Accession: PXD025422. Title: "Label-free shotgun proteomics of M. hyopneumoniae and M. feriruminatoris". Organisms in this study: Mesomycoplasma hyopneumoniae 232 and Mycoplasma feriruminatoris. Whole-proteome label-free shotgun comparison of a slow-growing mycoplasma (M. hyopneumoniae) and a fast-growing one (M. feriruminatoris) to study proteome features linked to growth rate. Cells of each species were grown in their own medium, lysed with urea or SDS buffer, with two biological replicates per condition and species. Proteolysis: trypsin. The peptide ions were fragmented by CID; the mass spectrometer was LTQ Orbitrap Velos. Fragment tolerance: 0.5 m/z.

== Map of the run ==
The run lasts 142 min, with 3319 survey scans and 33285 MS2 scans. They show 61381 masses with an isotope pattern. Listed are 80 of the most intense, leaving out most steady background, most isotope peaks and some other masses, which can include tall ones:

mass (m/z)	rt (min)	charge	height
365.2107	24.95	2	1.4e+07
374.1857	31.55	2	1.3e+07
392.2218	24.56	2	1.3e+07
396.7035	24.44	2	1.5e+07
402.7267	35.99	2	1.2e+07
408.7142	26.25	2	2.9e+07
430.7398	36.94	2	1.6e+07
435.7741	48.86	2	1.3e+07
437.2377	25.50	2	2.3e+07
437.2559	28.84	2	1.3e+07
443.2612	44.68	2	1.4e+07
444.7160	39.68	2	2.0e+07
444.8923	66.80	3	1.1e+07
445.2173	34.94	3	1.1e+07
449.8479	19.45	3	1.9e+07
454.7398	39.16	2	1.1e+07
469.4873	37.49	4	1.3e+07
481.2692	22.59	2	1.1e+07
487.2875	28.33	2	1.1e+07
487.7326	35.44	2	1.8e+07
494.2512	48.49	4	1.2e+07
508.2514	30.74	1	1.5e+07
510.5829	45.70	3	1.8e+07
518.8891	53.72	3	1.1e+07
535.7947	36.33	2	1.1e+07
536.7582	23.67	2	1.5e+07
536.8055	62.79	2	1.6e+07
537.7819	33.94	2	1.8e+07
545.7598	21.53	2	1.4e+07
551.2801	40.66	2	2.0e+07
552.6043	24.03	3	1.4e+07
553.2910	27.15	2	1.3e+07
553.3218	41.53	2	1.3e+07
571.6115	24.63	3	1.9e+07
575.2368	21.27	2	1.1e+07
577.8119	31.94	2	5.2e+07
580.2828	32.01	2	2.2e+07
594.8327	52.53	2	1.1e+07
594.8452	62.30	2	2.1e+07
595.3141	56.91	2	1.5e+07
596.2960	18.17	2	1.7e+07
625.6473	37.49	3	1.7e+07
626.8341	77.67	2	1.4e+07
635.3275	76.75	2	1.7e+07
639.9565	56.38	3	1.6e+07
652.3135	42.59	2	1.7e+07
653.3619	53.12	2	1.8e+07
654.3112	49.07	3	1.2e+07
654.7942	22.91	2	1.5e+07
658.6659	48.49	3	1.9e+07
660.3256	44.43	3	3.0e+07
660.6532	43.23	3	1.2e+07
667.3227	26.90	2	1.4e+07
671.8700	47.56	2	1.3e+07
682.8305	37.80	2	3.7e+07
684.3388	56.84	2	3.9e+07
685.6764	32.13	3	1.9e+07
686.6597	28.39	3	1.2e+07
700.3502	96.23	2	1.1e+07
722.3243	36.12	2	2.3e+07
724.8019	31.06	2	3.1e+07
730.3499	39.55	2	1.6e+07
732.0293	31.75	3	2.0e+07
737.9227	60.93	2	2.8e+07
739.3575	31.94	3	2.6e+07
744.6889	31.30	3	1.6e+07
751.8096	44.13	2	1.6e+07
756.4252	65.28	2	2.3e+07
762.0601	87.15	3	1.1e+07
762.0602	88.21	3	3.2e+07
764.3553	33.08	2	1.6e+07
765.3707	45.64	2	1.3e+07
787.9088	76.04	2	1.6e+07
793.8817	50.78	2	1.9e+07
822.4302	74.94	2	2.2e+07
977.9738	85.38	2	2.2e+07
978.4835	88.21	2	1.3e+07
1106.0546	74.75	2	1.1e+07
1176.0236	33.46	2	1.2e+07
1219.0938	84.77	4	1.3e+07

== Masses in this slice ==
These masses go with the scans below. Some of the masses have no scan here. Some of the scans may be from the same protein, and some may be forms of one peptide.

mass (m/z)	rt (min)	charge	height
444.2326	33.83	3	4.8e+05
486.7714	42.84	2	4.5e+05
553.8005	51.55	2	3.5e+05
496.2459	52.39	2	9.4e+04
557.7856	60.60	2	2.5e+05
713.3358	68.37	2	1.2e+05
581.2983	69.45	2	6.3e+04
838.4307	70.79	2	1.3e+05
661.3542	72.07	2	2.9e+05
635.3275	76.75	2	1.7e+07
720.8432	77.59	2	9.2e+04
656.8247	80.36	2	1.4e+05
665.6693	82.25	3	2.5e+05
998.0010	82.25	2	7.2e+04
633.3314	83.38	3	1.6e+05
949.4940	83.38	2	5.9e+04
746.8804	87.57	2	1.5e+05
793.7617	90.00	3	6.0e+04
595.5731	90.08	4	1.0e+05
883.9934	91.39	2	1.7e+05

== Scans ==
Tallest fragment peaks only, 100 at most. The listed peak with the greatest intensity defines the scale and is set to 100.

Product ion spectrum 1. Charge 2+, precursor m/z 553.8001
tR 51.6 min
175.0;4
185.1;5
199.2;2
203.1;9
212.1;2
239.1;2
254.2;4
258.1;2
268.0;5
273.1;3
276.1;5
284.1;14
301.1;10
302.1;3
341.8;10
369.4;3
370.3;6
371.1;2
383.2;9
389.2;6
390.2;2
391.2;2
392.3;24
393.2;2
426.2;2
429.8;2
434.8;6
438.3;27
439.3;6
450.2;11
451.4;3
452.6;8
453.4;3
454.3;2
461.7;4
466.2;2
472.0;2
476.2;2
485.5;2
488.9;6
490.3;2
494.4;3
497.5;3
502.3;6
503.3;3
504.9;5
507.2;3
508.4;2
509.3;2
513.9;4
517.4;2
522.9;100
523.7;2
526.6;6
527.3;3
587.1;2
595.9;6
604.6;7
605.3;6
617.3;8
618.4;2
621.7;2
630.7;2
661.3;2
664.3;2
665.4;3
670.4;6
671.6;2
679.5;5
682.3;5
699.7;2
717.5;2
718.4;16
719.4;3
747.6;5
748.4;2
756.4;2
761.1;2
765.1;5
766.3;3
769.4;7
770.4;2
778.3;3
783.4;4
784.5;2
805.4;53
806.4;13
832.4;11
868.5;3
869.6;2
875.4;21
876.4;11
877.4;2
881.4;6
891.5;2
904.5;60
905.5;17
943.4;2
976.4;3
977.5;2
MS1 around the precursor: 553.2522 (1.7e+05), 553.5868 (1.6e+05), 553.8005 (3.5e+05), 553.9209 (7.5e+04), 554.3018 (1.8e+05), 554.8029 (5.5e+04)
Interpretation: TTVSTDILEK (0.99)
Explained peaks:
mz,ion
904.5,y_8
805.4,y_7
905.5,y_8 iso1
718.4,y_6
284.1,b_3-H2O
806.4,y_7 iso1
203.1,b_2
617.3,y_5
502.3,y_4
605.3,b_6
185.1,b_2-H2O
276.1,y_2
175.0,a_2
719.4,y_6 iso1
618.4,y_5 iso1
258.1,y_2-H2O

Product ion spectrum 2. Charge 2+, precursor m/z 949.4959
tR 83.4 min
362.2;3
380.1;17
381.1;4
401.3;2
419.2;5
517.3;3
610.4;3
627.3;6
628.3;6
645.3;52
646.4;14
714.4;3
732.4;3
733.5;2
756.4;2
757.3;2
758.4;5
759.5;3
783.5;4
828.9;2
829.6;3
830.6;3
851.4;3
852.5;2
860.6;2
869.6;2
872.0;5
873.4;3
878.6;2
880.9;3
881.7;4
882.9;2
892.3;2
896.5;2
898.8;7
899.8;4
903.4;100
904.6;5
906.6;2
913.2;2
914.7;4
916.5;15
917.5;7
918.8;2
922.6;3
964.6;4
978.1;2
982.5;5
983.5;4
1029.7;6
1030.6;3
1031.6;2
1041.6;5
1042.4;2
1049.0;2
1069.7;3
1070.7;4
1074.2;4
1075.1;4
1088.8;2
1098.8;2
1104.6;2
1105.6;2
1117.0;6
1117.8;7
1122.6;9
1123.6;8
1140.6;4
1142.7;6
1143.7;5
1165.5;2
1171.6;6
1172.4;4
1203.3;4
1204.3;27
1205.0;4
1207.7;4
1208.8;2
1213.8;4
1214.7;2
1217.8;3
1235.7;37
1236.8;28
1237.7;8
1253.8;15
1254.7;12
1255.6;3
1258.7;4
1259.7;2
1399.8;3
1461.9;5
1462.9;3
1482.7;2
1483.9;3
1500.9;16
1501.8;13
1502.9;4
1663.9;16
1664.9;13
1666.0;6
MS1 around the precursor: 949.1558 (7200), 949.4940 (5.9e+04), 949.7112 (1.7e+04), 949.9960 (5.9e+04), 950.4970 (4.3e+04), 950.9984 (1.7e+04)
Interpretation: HPYTWALISAIPEGTNK (0.99)
Explained peaks:
mz,ion
645.3,y_6
1235.7,b_11-H2O
1236.8,b_11-H2O iso1
380.1,b_3-H2O
1663.9,y_15
1500.9,y_14
916.5,y_9
1253.8,b_11
646.4,y_6 iso1
1664.9,y_15 iso1
1501.8,y_14 iso1
1254.7,b_11 iso1
1122.6,b_10-H2O
1123.6,b_10-H2O iso1
917.5,y_9 iso1
1029.7,y_10
1142.7,y_11
758.4,y_7
982.5,b_8
1143.7,y_11 iso1
419.2,y_4
1041.6,a_9
964.6,b_8-H2O
381.1,b_3-H2O iso1
1140.6,b_10
983.5,b_8 iso1
851.4,b_7-H2O
829.6,y_8
1399.8,y_13
1030.6,y_10 iso1
362.2,y_3
1069.7,b_9
1483.9,y_14-NH3
759.5,y_7 iso1
869.6,b_7
756.4,b_6
1482.7,y_14-H2O
401.3,y_4-H2O

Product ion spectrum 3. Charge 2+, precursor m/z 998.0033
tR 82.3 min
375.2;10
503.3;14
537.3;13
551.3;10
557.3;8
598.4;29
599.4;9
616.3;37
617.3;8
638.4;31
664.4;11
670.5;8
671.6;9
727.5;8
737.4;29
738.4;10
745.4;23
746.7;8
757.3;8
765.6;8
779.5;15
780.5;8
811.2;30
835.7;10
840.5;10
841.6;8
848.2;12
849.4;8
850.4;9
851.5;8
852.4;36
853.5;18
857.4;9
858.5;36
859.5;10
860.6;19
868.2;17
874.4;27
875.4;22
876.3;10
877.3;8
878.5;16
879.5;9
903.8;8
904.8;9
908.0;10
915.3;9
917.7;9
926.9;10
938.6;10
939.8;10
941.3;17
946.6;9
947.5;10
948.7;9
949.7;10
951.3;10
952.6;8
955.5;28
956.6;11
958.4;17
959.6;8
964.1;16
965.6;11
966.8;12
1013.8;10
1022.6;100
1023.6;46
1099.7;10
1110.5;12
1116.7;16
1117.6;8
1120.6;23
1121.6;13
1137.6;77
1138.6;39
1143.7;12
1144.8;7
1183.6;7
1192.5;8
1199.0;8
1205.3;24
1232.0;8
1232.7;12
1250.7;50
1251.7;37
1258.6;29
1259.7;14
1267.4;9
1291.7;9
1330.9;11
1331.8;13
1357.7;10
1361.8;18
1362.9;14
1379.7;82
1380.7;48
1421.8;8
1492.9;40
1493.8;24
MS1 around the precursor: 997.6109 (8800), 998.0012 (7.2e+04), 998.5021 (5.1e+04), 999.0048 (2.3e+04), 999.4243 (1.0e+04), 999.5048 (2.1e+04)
Interpretation: TSADKIEIDGIDVTNFEK (0.99)
Explained peaks:
mz,ion
1022.6,y_9
1379.7,y_12
1137.6,y_10
1250.7,y_11
1380.7,y_12 iso1
1023.6,y_9 iso1
1492.9,y_13
1138.6,y_10 iso1
1251.7,y_11 iso1
616.3,b_6
858.5,b_8
852.4,y_7
638.4,y_5
811.2,y_14 2+
737.4,y_6
1258.6,b_12
598.4,b_6-H2O
955.5,b_9-H2O
1493.8,y_13 iso1
745.4,b_7
853.5,y_7 iso1
1259.7,b_12 iso1
503.3,b_5
537.3,y_4
1143.7,b_11
965.6,y_8
956.6,b_9-H2O iso1
738.4,y_6 iso1
375.2,b_4
1357.7,b_13
859.5,b_8 iso1
840.5,b_8-H2O
947.5,y_8-H2O or y_17 2+
617.3,b_6 iso1
727.5,b_7-H2O
670.5,b_13-H2O 2+
1144.8,b_11 iso1

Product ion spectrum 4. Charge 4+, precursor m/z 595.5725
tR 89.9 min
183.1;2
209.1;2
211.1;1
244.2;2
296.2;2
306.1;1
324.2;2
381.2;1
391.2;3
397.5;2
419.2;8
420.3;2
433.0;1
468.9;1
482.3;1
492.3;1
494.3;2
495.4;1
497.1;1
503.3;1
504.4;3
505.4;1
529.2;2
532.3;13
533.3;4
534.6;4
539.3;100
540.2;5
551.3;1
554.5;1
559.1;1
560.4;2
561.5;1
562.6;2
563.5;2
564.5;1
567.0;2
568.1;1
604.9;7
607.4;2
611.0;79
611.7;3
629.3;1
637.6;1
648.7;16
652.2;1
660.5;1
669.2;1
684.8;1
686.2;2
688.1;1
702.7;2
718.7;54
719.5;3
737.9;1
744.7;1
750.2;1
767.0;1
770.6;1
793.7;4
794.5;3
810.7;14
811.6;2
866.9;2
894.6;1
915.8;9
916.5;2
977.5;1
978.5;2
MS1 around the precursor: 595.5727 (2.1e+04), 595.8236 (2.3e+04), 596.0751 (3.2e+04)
Interpretation: EPPLIPISETHEAATWLLHPK (0.99)
Explained peaks:
mz,ion
539.3,b_10 2+
611.0,y_16 3+
718.7,y_19 3+
648.7,y_17 3+
810.7,y_14 2+
532.3,b_5-H2O
915.8,y_16 2+
419.2,b_4-H2O
533.3,b_5-H2O iso1
209.1,b_2-H2O
420.3,b_4-H2O iso1

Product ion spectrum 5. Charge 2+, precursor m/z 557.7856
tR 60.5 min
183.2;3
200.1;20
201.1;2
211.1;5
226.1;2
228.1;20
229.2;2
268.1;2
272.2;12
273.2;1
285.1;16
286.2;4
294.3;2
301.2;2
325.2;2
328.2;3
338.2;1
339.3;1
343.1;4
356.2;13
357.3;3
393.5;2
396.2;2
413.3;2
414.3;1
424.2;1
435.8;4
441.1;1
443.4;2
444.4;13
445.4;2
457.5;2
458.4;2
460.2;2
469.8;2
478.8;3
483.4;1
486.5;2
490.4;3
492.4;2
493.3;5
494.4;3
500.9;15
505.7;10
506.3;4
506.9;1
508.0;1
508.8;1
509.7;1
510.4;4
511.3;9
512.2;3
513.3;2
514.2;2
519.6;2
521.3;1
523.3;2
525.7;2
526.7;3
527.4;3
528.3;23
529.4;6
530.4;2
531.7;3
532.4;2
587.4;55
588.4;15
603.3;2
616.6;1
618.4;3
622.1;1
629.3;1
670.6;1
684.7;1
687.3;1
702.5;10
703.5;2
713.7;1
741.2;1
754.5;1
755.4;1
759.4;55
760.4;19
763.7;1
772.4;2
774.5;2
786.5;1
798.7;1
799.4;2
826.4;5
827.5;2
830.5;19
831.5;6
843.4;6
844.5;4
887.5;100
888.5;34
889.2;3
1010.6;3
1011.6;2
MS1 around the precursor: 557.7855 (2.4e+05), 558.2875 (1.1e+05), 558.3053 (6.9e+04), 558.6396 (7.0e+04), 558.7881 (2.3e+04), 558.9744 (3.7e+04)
Interpretation: NLGAGDPFAPR (0.99)
Explained peaks:
mz,ion
887.5,y_9
587.4,y_5
759.4,y_7
888.5,y_9 iso1
528.3,b_6
228.1,b_2
200.1,a_2
760.4,y_7 iso1
830.5,y_8
285.1,b_3
588.4,y_5 iso1
500.9,y_10 2+
444.4,y_9 2+
356.2,b_4
272.2,y_2
702.5,y_6
511.3,b_6-NH3
843.4,b_9
529.4,b_6 iso1
831.5,y_8 iso1
211.1,b_2-NH3
826.4,b_9-NH3
844.5,b_9 iso1
510.4,b_6-H2O
490.4,y_4
512.2,b_6-NH3 iso1
328.2,a_4
357.3,b_4 iso1
268.1,b_3-NH3
396.2,b_5-NH3
294.3,y_5 2+
703.5,y_6 iso1
772.4,b_8
413.3,b_5
827.5,b_9-NH3 iso1

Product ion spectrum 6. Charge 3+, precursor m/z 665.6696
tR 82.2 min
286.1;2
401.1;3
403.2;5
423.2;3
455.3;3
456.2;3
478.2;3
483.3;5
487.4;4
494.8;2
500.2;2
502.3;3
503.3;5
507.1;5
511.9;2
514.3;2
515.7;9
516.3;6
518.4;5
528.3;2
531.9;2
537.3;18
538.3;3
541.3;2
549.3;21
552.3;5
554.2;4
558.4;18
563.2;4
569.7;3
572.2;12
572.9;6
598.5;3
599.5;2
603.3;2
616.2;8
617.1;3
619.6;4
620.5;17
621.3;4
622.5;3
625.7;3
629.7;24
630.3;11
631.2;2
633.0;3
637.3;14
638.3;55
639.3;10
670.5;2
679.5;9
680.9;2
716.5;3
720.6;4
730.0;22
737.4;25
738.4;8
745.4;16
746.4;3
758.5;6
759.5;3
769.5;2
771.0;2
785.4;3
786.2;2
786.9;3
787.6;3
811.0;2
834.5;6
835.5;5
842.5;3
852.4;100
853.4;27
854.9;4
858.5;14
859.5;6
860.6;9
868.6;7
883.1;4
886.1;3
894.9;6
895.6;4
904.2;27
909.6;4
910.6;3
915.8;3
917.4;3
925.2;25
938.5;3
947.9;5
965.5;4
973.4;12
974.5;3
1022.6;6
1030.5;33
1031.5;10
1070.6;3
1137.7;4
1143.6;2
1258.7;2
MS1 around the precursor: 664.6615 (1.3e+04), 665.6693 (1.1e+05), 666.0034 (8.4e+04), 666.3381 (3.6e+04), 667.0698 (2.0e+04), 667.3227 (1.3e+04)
The same neutral mass as scan 3, at another charge and at about the same time. Shared peaks include scan 3's b_11, y_4, y_5, y_6, y_7, y_8, y_9 and y_14 2+.
Interpretation: TSADKIEIDGIDVTNFEK (0.99)
Explained peaks:
mz,ion
852.4,y_7
638.3,y_5
1030.5,b_10
853.4,y_7 iso1
904.2,y_16 2+
925.2,b_17 2+
737.4,y_6
629.7,b_12 2+
730.0,b_14 2+
537.3,y_4
745.4,b_7
858.5,b_8
973.4,b_9
572.2,b_11 2+
639.3,y_5 iso1
1031.5,b_10 iso1
860.6,b_16 2+
679.5,b_13 2+
515.7,b_10 2+
616.2,b_6
738.4,y_6 iso1
859.5,b_8 iso1
1022.6,y_9
503.3,b_5
965.5,y_8
538.3,y_4 iso1
617.1,b_6 iso1
786.9,b_15 2+
423.2,y_3
746.4,b_7 iso1
974.5,b_9 iso1
1143.6,b_11
511.9,y_9 2+
811.0,y_14 2+

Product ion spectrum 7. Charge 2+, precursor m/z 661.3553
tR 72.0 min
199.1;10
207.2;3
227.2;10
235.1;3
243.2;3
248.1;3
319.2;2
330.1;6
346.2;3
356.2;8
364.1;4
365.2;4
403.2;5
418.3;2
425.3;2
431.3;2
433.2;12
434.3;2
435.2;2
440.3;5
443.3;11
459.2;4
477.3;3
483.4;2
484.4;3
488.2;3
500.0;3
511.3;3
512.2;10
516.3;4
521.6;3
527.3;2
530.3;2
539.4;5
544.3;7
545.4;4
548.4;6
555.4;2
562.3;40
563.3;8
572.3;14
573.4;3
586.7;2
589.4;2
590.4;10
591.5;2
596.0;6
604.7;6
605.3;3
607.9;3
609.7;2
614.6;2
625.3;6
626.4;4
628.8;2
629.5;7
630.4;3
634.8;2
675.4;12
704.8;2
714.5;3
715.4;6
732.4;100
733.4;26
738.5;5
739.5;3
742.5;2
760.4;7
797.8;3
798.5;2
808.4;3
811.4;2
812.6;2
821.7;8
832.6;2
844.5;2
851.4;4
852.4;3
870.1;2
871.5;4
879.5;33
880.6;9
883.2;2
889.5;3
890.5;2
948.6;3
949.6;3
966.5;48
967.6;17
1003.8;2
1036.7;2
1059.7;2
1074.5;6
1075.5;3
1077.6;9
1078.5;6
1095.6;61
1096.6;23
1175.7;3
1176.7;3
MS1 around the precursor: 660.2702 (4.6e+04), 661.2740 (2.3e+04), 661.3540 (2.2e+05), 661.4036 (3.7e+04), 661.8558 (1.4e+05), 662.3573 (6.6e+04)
Interpretation: LLESFGLENATK (0.99)
Explained peaks:
mz,ion
732.4,y_7
1095.6,y_10
966.5,y_9
562.3,y_5
879.5,y_8
733.4,y_7 iso1
1096.6,y_10 iso1
967.6,y_9 iso1
572.3,b_5-H2O
433.2,y_4
675.4,y_6
443.3,b_4
590.4,b_5
199.1,a_2
227.2,b_2
1077.6,y_10-H2O
880.6,y_8 iso1
563.3,y_5 iso1
356.2,b_3
544.3,y_5-H2O
760.4,b_7
715.4,y_7-NH3
871.5,b_8-H2O
948.6,y_9-H2O
889.5,b_8
714.5,y_7-H2O
1175.7,b_11
1176.7,b_11 iso1
742.5,b_7-H2O
319.2,y_3
890.5,b_8 iso1
591.5,b_5 iso1
434.3,y_4 iso1
425.3,b_4-H2O

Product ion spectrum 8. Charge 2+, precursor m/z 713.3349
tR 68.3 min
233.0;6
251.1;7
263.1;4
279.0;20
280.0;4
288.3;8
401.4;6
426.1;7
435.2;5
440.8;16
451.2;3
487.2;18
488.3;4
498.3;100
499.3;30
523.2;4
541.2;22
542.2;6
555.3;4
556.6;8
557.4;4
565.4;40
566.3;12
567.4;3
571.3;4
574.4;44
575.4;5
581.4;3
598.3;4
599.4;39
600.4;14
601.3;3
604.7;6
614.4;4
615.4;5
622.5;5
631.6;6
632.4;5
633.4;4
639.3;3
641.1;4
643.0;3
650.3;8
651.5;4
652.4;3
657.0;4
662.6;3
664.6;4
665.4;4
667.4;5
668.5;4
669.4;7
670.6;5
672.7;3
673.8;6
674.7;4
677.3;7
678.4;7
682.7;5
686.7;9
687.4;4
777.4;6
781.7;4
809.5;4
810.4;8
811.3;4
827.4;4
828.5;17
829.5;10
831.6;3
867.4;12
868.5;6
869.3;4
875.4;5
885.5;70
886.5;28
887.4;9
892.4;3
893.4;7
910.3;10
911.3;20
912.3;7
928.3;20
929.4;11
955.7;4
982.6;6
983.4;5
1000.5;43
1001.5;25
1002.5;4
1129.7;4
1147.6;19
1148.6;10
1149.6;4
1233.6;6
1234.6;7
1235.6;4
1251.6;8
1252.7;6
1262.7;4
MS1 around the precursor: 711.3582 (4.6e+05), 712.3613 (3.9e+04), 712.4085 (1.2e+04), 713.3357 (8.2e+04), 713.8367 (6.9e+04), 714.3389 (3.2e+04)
Interpretation: unknown

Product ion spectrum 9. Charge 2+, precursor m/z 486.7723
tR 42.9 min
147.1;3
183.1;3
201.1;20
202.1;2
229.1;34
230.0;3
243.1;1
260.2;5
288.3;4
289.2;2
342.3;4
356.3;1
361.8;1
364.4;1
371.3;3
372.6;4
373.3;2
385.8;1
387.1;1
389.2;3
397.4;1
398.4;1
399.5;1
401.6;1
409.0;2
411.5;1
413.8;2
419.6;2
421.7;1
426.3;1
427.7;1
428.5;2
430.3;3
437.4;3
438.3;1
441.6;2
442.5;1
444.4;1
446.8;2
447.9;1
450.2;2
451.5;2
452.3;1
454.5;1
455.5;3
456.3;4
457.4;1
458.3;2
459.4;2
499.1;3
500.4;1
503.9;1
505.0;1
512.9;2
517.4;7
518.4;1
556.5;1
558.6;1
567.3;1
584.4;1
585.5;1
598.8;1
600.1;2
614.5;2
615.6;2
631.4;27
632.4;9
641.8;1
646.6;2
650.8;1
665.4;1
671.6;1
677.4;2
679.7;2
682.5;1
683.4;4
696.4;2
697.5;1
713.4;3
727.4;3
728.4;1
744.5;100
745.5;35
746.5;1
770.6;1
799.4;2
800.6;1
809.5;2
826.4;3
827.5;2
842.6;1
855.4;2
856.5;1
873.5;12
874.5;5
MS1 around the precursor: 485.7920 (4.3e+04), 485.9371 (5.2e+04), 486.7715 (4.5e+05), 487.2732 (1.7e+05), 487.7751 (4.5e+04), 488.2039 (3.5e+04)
Interpretation: VELNQELK (0.99)
Explained peaks:
mz,ion
744.5,y_6
745.5,y_6 iso1
229.1,b_2
631.4,y_5
201.1,a_2
873.5,y_7
632.4,y_5 iso1
517.4,y_4
260.2,y_2
874.5,y_7 iso1
456.3,b_4
342.3,b_3
437.4,y_7 2+
713.4,b_6
727.4,y_6-NH3
389.2,y_3
826.4,b_7
147.1,y_1
371.3,y_3-H2O
809.5,b_7-NH3
696.4,b_6-NH3
827.5,b_7 iso1
518.4,y_4 iso1
457.4,b_4 iso1
728.4,y_6-NH3 iso1
697.5,b_6-NH3 iso1

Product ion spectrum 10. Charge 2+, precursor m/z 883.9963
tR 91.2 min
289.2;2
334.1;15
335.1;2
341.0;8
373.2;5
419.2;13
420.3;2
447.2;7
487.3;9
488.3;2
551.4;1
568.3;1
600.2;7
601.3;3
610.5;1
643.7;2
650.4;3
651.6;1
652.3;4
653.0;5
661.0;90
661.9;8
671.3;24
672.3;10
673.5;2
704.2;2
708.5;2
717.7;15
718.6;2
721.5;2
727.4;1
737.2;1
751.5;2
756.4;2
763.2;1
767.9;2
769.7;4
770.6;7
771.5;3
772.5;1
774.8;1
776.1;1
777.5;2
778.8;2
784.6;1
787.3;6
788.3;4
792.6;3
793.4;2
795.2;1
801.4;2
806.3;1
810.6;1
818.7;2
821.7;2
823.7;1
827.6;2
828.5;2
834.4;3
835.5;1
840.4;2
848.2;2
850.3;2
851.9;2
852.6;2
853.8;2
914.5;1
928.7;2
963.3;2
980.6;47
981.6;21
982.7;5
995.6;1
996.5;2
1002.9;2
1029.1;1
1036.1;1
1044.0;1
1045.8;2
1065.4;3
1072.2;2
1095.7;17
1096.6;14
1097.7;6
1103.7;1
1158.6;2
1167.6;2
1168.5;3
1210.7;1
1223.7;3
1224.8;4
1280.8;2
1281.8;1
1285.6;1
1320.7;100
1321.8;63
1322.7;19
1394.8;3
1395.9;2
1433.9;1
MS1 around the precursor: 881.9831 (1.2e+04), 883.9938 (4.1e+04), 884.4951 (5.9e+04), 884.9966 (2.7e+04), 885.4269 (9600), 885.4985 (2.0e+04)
Interpretation: IGYIPQDPLVALNPTR (0.99)
Explained peaks:
mz,ion
1320.7,y_12
661.0,y_12 2+
1321.8,y_12 iso1
980.6,y_9
671.3,y_6
981.6,y_9 iso1
1095.7,y_10
717.7,y_13 2+
334.1,b_3
1096.6,b_10
419.2,a_4
672.3,b_6
487.3,y_4
600.2,y_5
447.2,b_4
787.3,b_7
1097.7,b_10 iso1
373.2,y_3
788.3,b_7 iso1
1394.8,b_13
601.3,y_5 iso1
1223.7,y_11
827.6,y_15 2+
1280.8,b_12
1167.6,b_11
673.5,b_6 iso1
1395.9,b_13 iso1
488.3,y_4 iso1
1281.8,b_12 iso1

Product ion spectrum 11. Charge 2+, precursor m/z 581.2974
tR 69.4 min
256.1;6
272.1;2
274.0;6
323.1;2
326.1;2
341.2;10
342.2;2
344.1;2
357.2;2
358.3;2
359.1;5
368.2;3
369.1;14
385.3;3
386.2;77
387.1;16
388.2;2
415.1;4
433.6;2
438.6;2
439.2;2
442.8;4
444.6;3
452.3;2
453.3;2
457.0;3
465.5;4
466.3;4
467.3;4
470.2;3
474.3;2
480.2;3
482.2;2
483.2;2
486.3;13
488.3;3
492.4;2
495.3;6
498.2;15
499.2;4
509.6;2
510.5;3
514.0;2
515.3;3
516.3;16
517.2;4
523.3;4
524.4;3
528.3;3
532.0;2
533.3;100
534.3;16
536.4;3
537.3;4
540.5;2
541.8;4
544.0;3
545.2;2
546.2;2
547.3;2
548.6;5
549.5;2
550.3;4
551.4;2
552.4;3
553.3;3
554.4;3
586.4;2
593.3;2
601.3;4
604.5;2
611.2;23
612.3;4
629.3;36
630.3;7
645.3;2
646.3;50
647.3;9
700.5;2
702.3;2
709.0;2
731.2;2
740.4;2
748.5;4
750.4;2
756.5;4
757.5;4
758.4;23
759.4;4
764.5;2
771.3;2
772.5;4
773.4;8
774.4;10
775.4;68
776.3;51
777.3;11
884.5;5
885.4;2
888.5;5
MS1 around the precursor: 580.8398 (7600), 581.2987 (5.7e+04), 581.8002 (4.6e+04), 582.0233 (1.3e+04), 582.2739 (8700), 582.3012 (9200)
Interpretation: GDTIELFPNR (0.99)
Explained peaks:
mz,ion
533.3,y_4
386.2,y_3
775.4,y_6
646.3,y_5
629.3,b_6
758.4,b_7-H2O or y_6-NH3
611.2,b_6-H2O
534.3,y_4 iso1
387.1,b_4
516.3,b_5 or y_4-NH3
498.2,b_5-H2O
369.1,b_4-H2O or y_3-NH3
486.3,y_8-H2O 2+
647.3,y_5 iso1
630.3,b_6 iso1
274.0,b_3
256.1,b_3-H2O
359.1,a_4
888.5,y_7
499.2,b_5-H2O iso1
612.3,b_6-H2O iso1
515.3,y_4-H2O
368.2,y_3-H2O

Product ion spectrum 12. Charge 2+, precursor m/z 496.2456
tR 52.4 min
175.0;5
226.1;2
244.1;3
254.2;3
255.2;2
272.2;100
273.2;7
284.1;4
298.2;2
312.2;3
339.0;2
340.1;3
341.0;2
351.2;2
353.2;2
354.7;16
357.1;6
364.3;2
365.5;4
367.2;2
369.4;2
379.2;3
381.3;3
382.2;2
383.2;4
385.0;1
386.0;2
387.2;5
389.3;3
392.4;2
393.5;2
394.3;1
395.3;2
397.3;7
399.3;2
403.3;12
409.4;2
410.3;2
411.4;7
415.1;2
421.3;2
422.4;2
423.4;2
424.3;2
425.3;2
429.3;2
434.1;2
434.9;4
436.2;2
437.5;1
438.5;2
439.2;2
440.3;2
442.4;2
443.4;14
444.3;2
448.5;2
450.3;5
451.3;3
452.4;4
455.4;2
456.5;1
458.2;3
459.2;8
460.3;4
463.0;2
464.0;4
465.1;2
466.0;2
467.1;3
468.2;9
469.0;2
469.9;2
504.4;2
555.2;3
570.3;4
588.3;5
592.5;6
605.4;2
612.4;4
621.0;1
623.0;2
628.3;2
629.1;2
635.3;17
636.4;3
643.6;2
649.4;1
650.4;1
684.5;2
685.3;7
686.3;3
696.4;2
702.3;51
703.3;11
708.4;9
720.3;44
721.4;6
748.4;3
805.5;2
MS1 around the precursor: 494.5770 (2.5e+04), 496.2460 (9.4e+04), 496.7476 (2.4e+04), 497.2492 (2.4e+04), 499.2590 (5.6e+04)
Interpretation: QDIFTDPR (0.99)
Explained peaks:
mz,ion
272.2,y_2
702.3,b_6-H2O
720.3,b_6
635.3,y_5
721.4,b_6 iso1
357.1,b_3
588.3,b_5-NH3
175.0,y_1
387.2,y_3
748.4,y_6
244.1,b_2
340.1,b_3-NH3
636.4,y_5 iso1
254.2,y_2-H2O

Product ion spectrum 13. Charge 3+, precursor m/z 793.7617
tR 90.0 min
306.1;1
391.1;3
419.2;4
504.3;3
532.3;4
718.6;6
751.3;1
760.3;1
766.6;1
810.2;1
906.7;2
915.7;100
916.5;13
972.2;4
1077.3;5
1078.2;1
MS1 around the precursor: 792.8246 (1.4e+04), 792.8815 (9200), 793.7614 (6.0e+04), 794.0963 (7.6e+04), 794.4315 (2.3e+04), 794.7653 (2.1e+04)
Interpretation: EPPLIPISETHEAATWLLHPK (0.90)
Explained peaks:
mz,ion
915.7,y_16 2+
718.6,y_19 3+
1077.3,y_19 2+
419.2,b_4-H2O
972.2,y_17 2+
532.3,b_5-H2O
906.7,y_16-H2O 2+

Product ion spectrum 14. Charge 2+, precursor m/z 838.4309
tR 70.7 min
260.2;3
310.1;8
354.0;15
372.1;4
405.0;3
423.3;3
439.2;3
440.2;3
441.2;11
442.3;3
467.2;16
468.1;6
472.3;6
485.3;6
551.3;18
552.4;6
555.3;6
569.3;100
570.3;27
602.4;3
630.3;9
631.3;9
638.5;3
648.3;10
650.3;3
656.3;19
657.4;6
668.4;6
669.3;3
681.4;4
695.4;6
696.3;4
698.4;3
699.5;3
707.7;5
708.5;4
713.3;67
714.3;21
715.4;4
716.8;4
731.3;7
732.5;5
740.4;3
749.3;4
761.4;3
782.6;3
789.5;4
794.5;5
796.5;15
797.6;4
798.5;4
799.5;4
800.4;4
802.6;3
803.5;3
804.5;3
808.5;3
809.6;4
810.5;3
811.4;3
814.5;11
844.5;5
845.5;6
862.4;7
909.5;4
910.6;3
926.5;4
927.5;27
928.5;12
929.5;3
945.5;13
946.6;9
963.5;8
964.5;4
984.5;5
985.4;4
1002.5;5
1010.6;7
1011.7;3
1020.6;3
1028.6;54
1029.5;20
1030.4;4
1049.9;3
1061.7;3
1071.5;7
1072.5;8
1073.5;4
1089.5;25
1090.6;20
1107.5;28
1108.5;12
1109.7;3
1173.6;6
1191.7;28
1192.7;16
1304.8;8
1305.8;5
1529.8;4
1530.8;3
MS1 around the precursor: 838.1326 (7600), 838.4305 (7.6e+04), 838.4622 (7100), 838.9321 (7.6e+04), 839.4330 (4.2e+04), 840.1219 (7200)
Interpretation: ENQLYTITGSPPDLK (0.99)
Explained peaks:
mz,ion
569.3,y_5
713.3,y_7
1028.6,y_10
1191.7,y_11
1107.5,b_10
927.5,y_9
570.3,y_5 iso1
1089.5,b_10-H2O
714.3,y_7 iso1
1029.5,y_10 iso1
1090.6,b_10-H2O iso1
656.3,y_6
551.3,y_5-H2O
467.2,b_4-H2O
1192.7,y_11 iso1
354.0,b_3-H2O
945.5,b_8-H2O
1108.5,b_10 iso1
928.5,y_9 iso1
814.5,y_8
648.3,b_5
946.6,b_8-H2O iso1
631.3,b_5-NH3
630.3,b_5-H2O
963.5,b_8
1304.8,y_12
1010.6,y_10-H2O
731.3,b_6-H2O
862.4,b_7
845.5,b_7-NH3
657.4,y_6 iso1
695.4,y_7-H2O
485.3,b_4
472.3,y_4
1173.6,y_11-H2O
1002.5,b_9-H2O
1305.8,y_12 iso1
844.5,b_7-H2O
372.1,b_3
749.3,b_6
909.5,y_9-H2O
964.5,b_8 iso1
1011.7,y_10-H2O iso1
260.2,y_2
1020.6,b_9

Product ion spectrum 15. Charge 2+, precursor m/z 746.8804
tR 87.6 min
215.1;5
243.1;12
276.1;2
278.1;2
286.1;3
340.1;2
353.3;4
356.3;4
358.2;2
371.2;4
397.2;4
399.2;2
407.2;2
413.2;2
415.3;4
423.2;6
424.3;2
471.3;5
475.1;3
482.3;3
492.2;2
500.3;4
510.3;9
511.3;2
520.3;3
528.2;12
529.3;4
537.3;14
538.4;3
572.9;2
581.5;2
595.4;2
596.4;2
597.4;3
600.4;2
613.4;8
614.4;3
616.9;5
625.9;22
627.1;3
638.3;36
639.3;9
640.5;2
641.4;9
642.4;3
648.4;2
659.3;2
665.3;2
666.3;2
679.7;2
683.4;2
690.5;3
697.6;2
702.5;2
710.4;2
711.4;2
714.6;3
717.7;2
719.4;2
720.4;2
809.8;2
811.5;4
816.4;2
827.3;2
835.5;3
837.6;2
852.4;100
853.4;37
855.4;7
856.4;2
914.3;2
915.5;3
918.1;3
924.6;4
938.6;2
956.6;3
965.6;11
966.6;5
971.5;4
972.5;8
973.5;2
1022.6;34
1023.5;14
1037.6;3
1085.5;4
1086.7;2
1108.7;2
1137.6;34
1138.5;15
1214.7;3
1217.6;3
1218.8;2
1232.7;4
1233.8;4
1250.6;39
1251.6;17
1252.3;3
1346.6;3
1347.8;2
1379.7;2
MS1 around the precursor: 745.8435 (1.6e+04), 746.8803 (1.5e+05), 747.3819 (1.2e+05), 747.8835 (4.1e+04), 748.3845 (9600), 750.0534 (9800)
Compared with scan 6, the neutral mass is about 502.24 Da lighter. Shared peaks include that scan's y_3, y_4, y_5, y_7, y_8 and y_9. Moved by the same mass: scan 6's b_7 to 243.1 (b_2 here), b_8 to 356.3 (b_3 here), b_9 to 471.3 (b_4 here), b_10 to 528.2 (b_5 here), b_11 to 641.4 (b_6 here).
Interpretation: IEIDGIDVTNFEK (0.99)
Explained peaks:
mz,ion
852.4,y_7
1250.6,y_11
853.4,y_7 iso1
638.3,y_5
1022.6,y_9
1137.6,y_10
625.9,y_11 2+
1251.6,y_11 iso1
1138.5,y_10 iso1
1023.5,y_9 iso1
537.3,y_4
528.2,b_5
243.1,b_2
965.6,y_8
641.4,b_6
639.3,y_5 iso1
510.3,b_5-H2O
613.4,a_6
855.4,b_8
423.2,y_3
471.3,b_4
966.6,y_8 iso1
529.3,b_5 iso1
500.3,a_5
356.3,b_3
690.5,y_12 2+
835.5,y_7-NH3
956.6,b_9
1346.6,b_12
642.4,b_6 iso1
1217.6,b_11
520.3,y_4-NH3
538.4,y_4 iso1
1379.7,y_12
938.6,b_9-H2O
720.4,y_6-NH3
1347.8,b_12 iso1
424.3,y_3 iso1
1218.8,b_11 iso1
856.4,b_8 iso1
511.3,b_5-H2O iso1

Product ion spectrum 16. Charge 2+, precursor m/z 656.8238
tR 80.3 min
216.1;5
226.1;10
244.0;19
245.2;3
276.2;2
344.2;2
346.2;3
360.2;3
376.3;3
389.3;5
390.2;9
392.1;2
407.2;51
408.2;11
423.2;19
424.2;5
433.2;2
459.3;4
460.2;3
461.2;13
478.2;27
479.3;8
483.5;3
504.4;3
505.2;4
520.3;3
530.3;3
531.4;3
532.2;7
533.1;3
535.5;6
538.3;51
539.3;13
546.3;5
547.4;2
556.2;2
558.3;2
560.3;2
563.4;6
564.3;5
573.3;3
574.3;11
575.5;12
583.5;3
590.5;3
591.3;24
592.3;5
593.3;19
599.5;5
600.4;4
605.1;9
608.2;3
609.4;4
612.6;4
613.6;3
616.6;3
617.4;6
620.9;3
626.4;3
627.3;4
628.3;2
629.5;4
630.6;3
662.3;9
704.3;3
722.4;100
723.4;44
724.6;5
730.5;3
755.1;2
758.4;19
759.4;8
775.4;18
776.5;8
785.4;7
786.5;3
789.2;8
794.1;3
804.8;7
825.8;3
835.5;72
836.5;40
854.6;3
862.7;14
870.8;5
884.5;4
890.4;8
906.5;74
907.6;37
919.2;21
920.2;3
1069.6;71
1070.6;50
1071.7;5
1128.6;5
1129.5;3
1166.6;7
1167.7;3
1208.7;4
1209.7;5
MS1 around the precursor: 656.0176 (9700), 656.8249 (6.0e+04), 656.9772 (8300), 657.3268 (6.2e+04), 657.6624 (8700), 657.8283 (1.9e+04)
Interpretation: NEYALALDFEK (0.99)
Explained peaks:
mz,ion
722.4,y_6
906.5,y_8
835.5,y_7
1069.6,y_9
407.2,b_3
538.3,y_4
1070.6,y_9 iso1
723.4,y_6 iso1
836.5,y_7 iso1
907.6,y_8 iso1
478.2,b_4
591.3,b_5
423.2,y_3
758.4,b_7-NH3
244.0,b_2
775.4,b_7
539.3,y_4 iso1
461.2,b_4-NH3
408.2,b_3 iso1
574.3,b_5-NH3
226.1,b_2-H2O
390.2,b_3-NH3
662.3,b_6
890.4,b_8
776.5,b_7 iso1
479.3,b_4 iso1
759.4,b_7-NH3 iso1
1166.6,b_10
389.3,b_3-H2O
592.3,b_5 iso1
216.1,a_2
424.2,y_3 iso1
520.3,y_4-H2O
1167.7,b_10 iso1
573.3,b_5-H2O
276.2,y_2

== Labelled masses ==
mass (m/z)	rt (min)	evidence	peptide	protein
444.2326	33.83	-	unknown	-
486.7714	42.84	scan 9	VELNQELK	ABC transporter ATP-binding protein (A0ABD4SWB8)
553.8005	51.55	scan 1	TTVSTDILEK	oppC
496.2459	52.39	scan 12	QDIFTDPR	ABC transporter ATP-binding protein (A0ABD4SWB8)
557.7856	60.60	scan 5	NLGAGDPFAPR	ABC transporter ATP-binding protein (A0ABD4SWB8)
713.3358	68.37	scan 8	unknown	-
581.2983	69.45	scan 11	GDTIELFPNR	oppC
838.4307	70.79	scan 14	ENQLYTITGSPPDLK	ABC transporter ATP-binding protein (A0ABD4SWB8)
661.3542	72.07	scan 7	LLESFGLENATK	ABC transporter ATP-binding protein (A0ABD4SWB8)
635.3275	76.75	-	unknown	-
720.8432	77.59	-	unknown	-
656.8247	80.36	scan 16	NEYALALDFEK	ABC transporter ATP-binding protein (A0ABD4SWB8)
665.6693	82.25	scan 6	TSADKIEIDGIDVTNFEK	ABC transporter ATP-binding protein (A0ABD4SWB8)
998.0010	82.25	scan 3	TSADKIEIDGIDVTNFEK	ABC transporter ATP-binding protein (A0ABD4SWB8)
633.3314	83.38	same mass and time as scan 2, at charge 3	HPYTWALISAIPEGTNK	ABC transporter ATP-binding protein (A0ABD4SWB8)
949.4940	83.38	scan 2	HPYTWALISAIPEGTNK	ABC transporter ATP-binding protein (A0ABD4SWB8)
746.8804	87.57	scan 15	IEIDGIDVTNFEK	ABC transporter ATP-binding protein (A0ABD4SWB8)
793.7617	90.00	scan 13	EPPLIPISETHEAATWLLHPK	ABC transporter ATP-binding protein (A0ABD4SWB8)
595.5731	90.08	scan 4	EPPLIPISETHEAATWLLHPK	ABC transporter ATP-binding protein (A0ABD4SWB8)
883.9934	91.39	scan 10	IGYIPQDPLVALNPTR	ABC transporter ATP-binding protein (A0ABD4SWB8)

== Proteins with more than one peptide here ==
- Scans 1 and 11: 2 peptides of Oligopeptide transport system permease protein (oppC, Q600F5, Mesomycoplasma hyopneumoniae). These scans cover residues 104-113 and 128-137 of its 385 residues.
- Scans 2, 3, 4, 5, 6, 7, 9, 10, 12, 13, 14, 15 and 16: 11 peptides of ABC transporter ATP-binding protein (FEF30_03095, A0ABD4SWB8, Mesomycoplasma hyopneumoniae). These scans cover residues 69-86, 98-113, 142-153, 247-329 and 333-340 of its 350 residues.